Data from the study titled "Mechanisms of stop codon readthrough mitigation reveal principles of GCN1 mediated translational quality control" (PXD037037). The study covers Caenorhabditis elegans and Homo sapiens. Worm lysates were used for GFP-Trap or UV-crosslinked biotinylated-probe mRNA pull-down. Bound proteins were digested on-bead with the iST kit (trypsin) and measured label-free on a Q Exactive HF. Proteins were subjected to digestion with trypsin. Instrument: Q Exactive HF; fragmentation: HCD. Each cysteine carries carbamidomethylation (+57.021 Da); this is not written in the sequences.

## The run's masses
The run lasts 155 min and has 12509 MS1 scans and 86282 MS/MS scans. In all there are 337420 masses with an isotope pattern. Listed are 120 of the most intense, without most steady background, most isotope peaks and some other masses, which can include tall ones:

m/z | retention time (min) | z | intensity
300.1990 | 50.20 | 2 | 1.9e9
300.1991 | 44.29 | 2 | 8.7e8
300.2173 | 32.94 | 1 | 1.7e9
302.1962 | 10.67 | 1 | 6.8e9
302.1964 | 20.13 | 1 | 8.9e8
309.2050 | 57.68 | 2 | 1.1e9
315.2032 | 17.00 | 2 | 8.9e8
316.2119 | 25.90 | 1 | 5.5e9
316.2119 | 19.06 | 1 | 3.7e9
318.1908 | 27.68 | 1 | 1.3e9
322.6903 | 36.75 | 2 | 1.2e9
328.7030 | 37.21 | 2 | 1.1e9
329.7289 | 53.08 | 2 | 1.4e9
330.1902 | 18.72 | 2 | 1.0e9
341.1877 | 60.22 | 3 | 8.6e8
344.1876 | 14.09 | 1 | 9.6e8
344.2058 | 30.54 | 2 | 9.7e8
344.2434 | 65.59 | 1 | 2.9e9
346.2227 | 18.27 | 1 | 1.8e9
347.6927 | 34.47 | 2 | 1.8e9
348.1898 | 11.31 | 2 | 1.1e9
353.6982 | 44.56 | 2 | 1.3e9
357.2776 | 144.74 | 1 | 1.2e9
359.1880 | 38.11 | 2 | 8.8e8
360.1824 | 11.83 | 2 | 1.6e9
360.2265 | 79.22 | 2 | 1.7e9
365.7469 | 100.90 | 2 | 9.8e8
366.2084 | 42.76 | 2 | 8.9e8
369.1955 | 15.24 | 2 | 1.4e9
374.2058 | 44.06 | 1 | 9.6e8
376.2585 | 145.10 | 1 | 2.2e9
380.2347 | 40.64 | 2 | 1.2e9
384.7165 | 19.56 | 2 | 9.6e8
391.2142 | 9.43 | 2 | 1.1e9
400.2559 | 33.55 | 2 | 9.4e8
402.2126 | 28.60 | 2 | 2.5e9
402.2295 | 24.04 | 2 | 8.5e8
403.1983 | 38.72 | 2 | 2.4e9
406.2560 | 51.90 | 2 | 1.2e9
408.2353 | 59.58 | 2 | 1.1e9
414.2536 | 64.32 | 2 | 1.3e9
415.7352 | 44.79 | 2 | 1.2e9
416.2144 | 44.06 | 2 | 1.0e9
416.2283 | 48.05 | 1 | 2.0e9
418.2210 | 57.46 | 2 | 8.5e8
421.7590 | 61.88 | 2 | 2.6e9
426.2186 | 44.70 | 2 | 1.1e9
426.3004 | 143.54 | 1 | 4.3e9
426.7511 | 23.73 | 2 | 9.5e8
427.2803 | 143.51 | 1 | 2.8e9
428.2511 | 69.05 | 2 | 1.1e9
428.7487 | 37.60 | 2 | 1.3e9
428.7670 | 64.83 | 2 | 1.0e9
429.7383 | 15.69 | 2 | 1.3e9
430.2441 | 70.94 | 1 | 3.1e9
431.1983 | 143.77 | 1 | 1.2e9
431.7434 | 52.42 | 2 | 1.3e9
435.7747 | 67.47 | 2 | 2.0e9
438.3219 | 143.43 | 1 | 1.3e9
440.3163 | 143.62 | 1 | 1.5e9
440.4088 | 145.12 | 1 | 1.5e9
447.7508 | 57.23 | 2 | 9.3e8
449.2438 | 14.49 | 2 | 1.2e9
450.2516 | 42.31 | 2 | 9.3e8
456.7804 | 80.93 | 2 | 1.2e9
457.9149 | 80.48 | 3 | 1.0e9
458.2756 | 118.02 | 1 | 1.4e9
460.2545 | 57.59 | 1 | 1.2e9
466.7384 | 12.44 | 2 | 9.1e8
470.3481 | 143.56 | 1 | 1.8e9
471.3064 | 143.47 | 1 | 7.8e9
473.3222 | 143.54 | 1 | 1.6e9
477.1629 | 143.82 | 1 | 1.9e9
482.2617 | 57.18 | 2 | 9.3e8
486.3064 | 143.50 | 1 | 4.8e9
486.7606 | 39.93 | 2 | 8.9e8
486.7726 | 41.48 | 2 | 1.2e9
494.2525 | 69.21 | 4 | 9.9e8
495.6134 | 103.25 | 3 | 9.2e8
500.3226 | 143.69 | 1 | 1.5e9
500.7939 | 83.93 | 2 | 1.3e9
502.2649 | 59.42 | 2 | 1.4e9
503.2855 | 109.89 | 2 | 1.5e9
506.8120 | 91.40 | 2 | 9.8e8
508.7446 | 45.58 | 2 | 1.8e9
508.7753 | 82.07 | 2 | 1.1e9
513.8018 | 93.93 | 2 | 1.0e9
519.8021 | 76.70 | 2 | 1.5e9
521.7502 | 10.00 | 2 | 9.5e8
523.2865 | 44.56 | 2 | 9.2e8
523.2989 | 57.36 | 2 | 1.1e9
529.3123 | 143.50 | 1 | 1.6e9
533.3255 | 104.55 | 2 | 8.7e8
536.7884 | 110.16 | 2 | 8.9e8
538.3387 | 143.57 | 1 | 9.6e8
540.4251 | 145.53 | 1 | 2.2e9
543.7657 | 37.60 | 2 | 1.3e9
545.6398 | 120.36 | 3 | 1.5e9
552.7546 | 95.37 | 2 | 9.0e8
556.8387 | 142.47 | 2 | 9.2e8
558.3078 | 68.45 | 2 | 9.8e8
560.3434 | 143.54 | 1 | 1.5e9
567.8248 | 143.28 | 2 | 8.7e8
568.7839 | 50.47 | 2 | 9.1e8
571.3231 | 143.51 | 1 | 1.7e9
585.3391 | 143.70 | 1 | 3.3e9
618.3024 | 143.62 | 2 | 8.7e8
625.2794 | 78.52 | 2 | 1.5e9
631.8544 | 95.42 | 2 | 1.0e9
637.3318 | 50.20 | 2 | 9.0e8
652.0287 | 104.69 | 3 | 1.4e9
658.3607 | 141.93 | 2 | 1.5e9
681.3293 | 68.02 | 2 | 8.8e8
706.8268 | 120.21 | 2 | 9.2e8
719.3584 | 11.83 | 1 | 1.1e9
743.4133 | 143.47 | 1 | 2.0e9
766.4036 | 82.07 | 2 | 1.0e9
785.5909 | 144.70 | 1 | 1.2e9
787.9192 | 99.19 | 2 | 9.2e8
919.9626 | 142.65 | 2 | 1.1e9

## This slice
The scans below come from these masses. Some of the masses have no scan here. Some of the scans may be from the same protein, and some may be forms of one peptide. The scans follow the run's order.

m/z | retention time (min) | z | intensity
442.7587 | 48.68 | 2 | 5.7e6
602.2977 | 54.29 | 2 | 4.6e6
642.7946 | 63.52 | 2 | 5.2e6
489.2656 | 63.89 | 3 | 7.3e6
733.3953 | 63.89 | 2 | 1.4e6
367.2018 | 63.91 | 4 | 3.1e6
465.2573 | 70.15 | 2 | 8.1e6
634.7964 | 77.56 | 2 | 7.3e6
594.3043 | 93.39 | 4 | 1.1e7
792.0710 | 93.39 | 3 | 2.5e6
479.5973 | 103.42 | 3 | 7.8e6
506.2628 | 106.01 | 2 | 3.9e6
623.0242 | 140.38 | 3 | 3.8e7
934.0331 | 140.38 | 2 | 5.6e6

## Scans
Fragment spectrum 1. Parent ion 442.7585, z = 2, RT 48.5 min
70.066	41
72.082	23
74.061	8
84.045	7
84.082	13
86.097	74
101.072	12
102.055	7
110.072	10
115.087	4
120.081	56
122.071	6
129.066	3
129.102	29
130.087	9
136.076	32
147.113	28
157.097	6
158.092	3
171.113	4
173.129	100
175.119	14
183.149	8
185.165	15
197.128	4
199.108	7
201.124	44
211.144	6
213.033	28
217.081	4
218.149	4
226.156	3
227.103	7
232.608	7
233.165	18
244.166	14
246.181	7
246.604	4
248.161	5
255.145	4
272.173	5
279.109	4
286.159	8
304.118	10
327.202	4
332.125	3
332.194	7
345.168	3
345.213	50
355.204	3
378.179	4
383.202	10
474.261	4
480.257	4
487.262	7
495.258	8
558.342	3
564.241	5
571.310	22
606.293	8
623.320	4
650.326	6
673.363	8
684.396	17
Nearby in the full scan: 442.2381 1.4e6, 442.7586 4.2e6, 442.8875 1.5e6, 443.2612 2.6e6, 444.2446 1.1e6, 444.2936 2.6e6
Fragment annotation: immonium P at 70.066; immonium V at 72.082; a1 at 74.061; immonium E-H2O at 84.045; immonium K-NH3 at 84.082; immonium L/I at 86.097; immonium E at 102.055; y1-H2O at 129.102; y1-NH3 at 130.087; y1 at 147.113; internal-PT-CO at 171.113; a2 at 173.129; internal-LP-CO at 183.149; internal-PT at 199.108; b2 at 201.124; internal-LP at 211.144; internal-PE at 227.103; y2 at 248.161; y5++ at 286.159; y3-H2O at 327.202; y3 at 345.213; y4 at 474.261; y5 at 571.310; y6 at 684.396
Candidate peptides:
#1 TVLPEPTK, probability 95%
From: ENhancer of Uncoordination (enu-3.2, Q18507)

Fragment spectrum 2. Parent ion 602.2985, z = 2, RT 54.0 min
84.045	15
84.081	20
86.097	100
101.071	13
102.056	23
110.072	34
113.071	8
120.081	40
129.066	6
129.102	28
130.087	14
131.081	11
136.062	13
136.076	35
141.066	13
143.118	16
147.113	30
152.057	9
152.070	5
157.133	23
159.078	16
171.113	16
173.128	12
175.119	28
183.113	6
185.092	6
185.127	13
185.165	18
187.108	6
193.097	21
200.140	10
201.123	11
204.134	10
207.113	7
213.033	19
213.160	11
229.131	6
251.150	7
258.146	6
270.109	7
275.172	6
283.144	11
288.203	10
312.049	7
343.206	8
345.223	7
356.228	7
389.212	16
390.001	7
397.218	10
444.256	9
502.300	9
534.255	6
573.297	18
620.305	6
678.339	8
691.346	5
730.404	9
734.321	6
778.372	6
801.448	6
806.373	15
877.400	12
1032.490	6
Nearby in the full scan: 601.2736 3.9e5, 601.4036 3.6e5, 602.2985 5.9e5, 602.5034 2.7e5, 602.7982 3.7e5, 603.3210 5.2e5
Fragment annotation: immonium E-H2O at 84.045; immonium K-NH3 at 84.081; immonium L/I at 86.097; immonium E at 102.056; y1-H2O at 129.102; y1-NH3 at 130.087; a2 at 131.081; b2-H2O at 141.066; y1 at 147.113; b2 at 159.078; y2-NH3 at 187.108; y2 at 204.134; y3-NH3 at 258.146; b3-H2O at 270.109; y3 at 275.172; y4 at 389.212; y5 at 502.300; y7 at 730.404; y8 at 801.448
Candidate peptides:
#1 GTEDADLINAGK, probability 99%
From: Probable succinyl-CoA:3-ketoacid coenzyme A transferase, mitochondrial (C05C10.3, Q09450)

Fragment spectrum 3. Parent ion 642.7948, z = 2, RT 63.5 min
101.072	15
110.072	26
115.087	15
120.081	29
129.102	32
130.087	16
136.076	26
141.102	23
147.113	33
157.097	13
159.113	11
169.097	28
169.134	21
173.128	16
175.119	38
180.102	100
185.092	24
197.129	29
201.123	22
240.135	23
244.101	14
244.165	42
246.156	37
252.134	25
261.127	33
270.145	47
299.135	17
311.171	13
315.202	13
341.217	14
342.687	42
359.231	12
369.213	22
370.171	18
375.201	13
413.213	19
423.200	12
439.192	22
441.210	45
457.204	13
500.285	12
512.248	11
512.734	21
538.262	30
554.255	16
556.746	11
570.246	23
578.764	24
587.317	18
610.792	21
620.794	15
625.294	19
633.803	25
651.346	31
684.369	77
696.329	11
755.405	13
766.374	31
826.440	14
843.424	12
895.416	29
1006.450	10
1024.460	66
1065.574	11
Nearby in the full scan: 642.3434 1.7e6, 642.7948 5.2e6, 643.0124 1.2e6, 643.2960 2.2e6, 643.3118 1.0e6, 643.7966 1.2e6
Fragment annotation: immonium Y at 136.076; y1 at 175.119; b2-CH4SO at 197.129; y2 at 246.156; b2 at 261.127; y3 at 375.201; y8++ at 512.734; y4 at 538.262; parent-CH4SO++ at 610.792; y5 at 651.346; y6 at 766.374; y7 at 895.416; y8-H2O at 1006.450; y8 at 1024.460
Candidate peptides:
#1 LM[Oxidation]EEDIYEAR, probability 99%
From: Tyrosine protein-kinase src-1 (src-1, G5EE56)

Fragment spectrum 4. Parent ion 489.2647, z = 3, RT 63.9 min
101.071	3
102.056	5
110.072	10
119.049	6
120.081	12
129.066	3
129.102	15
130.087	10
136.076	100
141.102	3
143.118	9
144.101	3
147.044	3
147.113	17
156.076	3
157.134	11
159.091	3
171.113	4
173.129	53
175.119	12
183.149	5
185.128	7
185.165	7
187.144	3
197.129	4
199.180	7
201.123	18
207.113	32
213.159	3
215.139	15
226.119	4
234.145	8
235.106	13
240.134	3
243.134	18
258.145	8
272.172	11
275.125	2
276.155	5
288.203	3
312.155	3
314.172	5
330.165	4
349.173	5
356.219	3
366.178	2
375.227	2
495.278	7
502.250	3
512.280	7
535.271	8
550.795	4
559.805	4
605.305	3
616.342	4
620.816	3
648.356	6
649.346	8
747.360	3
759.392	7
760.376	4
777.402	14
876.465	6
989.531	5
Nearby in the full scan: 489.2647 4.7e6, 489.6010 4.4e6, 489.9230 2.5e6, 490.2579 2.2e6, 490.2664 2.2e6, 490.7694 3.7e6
Fragment annotation: immonium Q at 101.071; immonium E at 102.056; immonium H at 110.072; y1-H2O at 129.102; y1-NH3 at 130.087; immonium Y at 136.076; y1 at 147.113; internal-AL-CO at 157.134; internal-AL at 185.128; internal-LV-CO at 185.165; a2 at 207.113; internal-LV at 213.159; internal-LE-CO at 215.139; b2 at 235.106; internal-LE at 243.134; y2-H2O at 258.145; internal-HH at 275.125; y2 at 276.155; internal-ALE at 314.172; internal-LEL at 356.219; internal-HVE at 366.178; y3 at 375.227; y8++ at 495.278; internal-VQHH at 502.250; y4 at 512.280; y9-H2O++ at 550.795; y9++ at 559.805; y10++ at 616.342; y5 at 649.346; y6-H2O at 759.392; y6-NH3 at 760.376; y6 at 777.402; y7 at 876.465
Candidate peptides:
#1 YALELVQHHVEK, probability 99%
From: ENhancer of Uncoordination (enu-3.2, Q18507)

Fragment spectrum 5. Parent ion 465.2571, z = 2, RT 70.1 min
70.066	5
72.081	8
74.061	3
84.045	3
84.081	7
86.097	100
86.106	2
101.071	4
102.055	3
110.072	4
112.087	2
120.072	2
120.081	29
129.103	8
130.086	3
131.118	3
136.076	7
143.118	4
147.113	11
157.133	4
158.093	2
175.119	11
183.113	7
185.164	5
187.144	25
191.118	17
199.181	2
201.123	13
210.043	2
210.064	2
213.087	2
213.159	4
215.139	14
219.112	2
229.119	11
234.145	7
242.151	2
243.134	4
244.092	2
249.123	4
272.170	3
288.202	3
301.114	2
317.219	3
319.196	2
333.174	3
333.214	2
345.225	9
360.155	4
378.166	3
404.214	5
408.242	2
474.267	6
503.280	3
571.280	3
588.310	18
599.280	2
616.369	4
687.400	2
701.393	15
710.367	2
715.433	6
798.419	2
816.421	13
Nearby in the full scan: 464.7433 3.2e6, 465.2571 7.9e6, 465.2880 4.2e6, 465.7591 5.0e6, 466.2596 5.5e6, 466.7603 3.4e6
Fragment annotation: immonium E-H2O at 84.045; immonium L/I at 86.097; immonium E at 102.055; immonium R-NH3 at 112.087; y1-NH3 at 158.093; y1 at 175.119; a2 at 201.123; b2 at 229.119; internal-NE at 244.092; y2 at 288.202; internal-NEG at 301.114; y3 at 345.225; y4 at 474.267; y5-NH3 at 571.280; y5 at 588.310; y6 at 701.393; y7 at 816.421
Candidate peptides:
#1 LDINEGLR, probability 99%
From: Protein kinase C-like 3 (pkc-3, Q19266)

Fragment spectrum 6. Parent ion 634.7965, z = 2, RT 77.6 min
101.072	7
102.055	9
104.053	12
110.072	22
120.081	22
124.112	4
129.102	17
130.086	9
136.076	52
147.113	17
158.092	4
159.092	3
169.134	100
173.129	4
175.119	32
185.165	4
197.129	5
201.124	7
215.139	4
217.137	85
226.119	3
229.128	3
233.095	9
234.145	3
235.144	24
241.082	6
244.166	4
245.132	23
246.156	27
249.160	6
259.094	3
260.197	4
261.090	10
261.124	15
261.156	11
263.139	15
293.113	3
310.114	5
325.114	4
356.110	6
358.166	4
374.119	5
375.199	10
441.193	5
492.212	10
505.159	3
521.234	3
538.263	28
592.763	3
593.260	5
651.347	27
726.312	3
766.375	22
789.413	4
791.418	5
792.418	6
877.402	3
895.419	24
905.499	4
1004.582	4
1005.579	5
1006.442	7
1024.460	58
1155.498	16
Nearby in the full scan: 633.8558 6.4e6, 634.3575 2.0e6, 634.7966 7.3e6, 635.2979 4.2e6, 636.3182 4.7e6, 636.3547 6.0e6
Relative to scan 3, the neutral mass is about 16.00 Da lighter. Recurring here: that scan's y1, y2, y3, y4, y5, y6, y7 and y8. Shifted by that mass: that scan's b2 to 245.132.
Fragment annotation: immonium E at 102.055; immonium M at 104.053; immonium Y at 136.076; y1-NH3 at 158.092; y1 at 175.119; a2 at 217.137; y2-NH3 at 229.128; internal-ME-CO at 233.095; internal-EE-H2O at 241.082; b2 at 245.132; y2 at 246.156; internal-EE at 259.094; internal-ME at 261.090; internal-YE at 293.113; internal-EED-H2O at 356.110; internal-EED at 374.119; y3 at 375.199; internal-MEED at 505.159; y4-NH3 at 521.234; y4 at 538.263; y5 at 651.347; y6 at 766.375; y7-H2O at 877.402; y7 at 895.419; y8-H2O at 1006.442; y8 at 1024.460; y9 at 1155.498
Candidate peptides:
#1 LMEEDIYEAR, probability 99%
From: Tyrosine protein-kinase src-1 (src-1, G5EE56)

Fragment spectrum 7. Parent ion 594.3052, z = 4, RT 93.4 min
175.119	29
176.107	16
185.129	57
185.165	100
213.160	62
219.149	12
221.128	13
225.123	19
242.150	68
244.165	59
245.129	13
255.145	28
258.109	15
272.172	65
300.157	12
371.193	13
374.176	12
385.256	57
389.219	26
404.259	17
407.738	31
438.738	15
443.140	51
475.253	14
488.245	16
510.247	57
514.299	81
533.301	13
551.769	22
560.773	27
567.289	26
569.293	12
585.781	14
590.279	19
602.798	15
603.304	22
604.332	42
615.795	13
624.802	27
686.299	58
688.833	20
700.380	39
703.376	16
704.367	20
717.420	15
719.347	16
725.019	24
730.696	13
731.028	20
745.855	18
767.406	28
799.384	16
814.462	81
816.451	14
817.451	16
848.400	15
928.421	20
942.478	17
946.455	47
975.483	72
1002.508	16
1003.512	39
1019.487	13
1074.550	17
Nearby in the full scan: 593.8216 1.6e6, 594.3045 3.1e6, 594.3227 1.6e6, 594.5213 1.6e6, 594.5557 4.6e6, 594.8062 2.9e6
Fragment annotation: y1 at 175.119; b2 at 185.129; y2-NH3 at 255.145; y2 at 272.172; y3 at 385.256; y4 at 514.299; internal-PTRPD at 567.289; y5 at 700.380; y18+++ at 730.696; y18+++ isotope at 731.028; y7 at 942.478
Candidate peptides:
#1 LAPTRPDLSHDTQQNWEIPR, probability 90%
From: Tyrosine protein-kinase src-1 (src-1, G5EE56)

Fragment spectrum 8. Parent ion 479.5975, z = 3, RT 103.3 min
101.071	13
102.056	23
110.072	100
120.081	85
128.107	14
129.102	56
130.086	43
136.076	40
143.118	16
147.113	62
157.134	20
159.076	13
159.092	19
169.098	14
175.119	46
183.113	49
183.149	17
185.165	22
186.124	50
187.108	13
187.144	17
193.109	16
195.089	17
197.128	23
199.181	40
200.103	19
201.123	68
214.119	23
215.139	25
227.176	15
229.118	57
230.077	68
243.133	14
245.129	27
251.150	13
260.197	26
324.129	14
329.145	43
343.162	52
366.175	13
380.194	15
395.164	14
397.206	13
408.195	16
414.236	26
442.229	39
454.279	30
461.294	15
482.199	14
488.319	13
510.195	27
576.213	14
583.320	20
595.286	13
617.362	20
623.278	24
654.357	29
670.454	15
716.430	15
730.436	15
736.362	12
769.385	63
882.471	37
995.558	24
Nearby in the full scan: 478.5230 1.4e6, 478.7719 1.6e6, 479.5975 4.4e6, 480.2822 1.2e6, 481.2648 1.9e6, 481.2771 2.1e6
Fragment annotation: immonium E at 102.056; immonium H at 110.072; y1-H2O at 129.102; y1-NH3 at 130.086; y1 at 147.113; a2 at 201.123; b2 at 229.118; y2 at 260.197; internal-EGH at 324.129; internal-DNV at 329.145; b3 at 343.162; a4 at 414.236; b4 at 442.229; y4 at 454.279; y5 at 583.320; y6 at 654.357; y7 at 769.385; y8 at 882.471; y9 at 995.558
Candidate peptides:
#1 LDNVLIDAEGHIK, probability 99%
From: Protein kinase C-like 3 (pkc-3, Q19266)

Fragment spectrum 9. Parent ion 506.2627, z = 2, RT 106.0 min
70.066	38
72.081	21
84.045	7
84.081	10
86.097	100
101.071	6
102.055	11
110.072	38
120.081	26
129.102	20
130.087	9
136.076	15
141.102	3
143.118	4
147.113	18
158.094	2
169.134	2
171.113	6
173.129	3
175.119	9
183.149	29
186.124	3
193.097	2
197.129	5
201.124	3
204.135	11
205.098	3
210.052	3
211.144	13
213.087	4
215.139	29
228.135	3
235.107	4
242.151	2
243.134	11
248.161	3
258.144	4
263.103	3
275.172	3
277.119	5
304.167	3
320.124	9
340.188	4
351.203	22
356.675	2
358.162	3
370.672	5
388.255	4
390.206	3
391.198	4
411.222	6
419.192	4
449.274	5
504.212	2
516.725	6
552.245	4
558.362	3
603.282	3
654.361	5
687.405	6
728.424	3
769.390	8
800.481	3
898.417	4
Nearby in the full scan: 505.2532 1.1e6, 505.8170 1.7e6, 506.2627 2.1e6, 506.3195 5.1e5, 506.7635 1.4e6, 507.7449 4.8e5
Fragment annotation: immonium V at 72.081; immonium E-H2O at 84.045; immonium K-NH3 at 84.081; immonium L/I at 86.097; immonium E at 102.055; immonium F at 120.081; y1-H2O at 129.102; y1-NH3 at 130.087; y1 at 147.113; y2-H2O at 186.124; y2 at 204.135; internal-FG at 205.098; a2 at 215.139; internal-DF-CO at 235.107; b2 at 243.134; internal-DF at 263.103; internal-FGV at 304.167; internal-DFG at 320.124; y3 at 351.203; b3 at 358.162; internal-DFGV at 419.192; y6 at 654.361; y7 at 769.390
Candidate peptides:
#1 LEDFGVFGK, probability 85%
From: Endo/exonuclease/phosphatase domain-containing protein (CELE_T08B6.4, O44527)

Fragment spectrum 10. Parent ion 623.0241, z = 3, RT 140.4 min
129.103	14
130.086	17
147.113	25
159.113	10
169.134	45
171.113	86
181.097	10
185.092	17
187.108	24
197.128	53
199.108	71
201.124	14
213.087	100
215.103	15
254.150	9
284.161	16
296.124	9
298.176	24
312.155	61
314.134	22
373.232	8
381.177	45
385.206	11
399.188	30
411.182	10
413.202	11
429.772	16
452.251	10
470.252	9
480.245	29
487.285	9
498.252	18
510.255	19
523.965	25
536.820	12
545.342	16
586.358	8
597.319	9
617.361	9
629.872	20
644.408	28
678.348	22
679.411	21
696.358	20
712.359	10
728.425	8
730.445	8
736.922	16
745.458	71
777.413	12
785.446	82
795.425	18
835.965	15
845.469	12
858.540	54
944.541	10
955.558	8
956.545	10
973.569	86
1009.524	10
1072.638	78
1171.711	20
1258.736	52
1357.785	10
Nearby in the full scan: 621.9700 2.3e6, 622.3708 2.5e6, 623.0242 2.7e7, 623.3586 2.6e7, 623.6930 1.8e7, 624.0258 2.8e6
Fragment annotation: y1-H2O at 129.103; y1-NH3 at 130.086; y1 at 147.113; internal-VS-CO at 159.113; a2 at 169.134; internal-PT-CO at 171.113; internal-PT-H2O at 181.097; internal-PD-CO at 185.092; internal-VS at 187.108; b2 at 197.128; internal-PT at 199.108; internal-TV at 201.124; internal-PD at 213.087; internal-DV at 215.103; internal-TPD-H2O at 296.124; b3 at 298.176; internal-PDV at 312.155; internal-TPD at 314.134; y6++ at 373.232; internal-PDVS at 399.188; internal-TPDV at 413.202; y7++ at 429.772; y8++ at 487.285; b5 at 510.255; y14+++ at 523.965; y9++ at 536.820; y4 at 545.342; y10++ at 586.358; y11++ at 629.872; y5 at 644.408; b7-H2O at 678.348; y12++ at 679.411; b7 at 696.358; y6-NH3 at 728.425; y13++ at 736.922; y6 at 745.458; b8-H2O at 777.413; y14++ at 785.446; b8 at 795.425; y15++ at 835.965; y7 at 858.540; y8-H2O at 955.558; y8-NH3 at 956.545; y8 at 973.569; b10 at 1009.524; y9 at 1072.638; y10 at 1171.711; y11 at 1258.736
Candidate peptides:
#1 VPTPDVSVVDLTVRLEK, probability 95%
From: Glyceraldehyde-3-phosphate dehydrogenase 1 (gpd-1, P04970) (or a close relative)

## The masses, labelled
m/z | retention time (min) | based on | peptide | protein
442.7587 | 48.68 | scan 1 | TVLPEPTK | enu-3.2
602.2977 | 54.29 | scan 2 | GTEDADLINAGK | C05C10.3
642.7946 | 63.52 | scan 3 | LM[Oxidation]EEDIYEAR | src-1
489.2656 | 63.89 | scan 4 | YALELVQHHVEK | enu-3.2
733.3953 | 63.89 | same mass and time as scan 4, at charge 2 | YALELVQHHVEK | enu-3.2
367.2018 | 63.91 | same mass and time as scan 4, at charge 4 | YALELVQHHVEK | enu-3.2
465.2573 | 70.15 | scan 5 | LDINEGLR | pkc-3
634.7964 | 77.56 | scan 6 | LMEEDIYEAR | src-1
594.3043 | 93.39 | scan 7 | LAPTRPDLSHDTQQNWEIPR | src-1
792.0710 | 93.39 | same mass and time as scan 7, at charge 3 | LAPTRPDLSHDTQQNWEIPR | src-1
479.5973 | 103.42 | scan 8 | LDNVLIDAEGHIK | pkc-3
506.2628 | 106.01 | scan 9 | LEDFGVFGK | Endo/exonuclease/phosphatase domain-containing protein (O44527)
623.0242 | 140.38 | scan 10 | VPTPDVSVVDLTVRLEK | gpd-1 (or a close relative)
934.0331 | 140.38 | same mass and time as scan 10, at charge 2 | VPTPDVSVVDLTVRLEK | gpd-1 (or a close relative)

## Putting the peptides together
- Scans 1 and 4: 2 peptides of ENhancer of Uncoordination (enu-3.2, Q18507). These scans cover residues 275-286 and 348-355 of its 462 residues.
- Scans 3, 6 and 7: 2 peptides of Tyrosine protein-kinase src-1 (src-1, G5EE56). These scans cover residues 240-259 and 410-419 of its 533 residues.
- Scans 5 and 8: 2 peptides of Protein kinase C-like 3 (pkc-3, Q19266). These scans cover residues 380-392 and 507-514 of its 597 residues.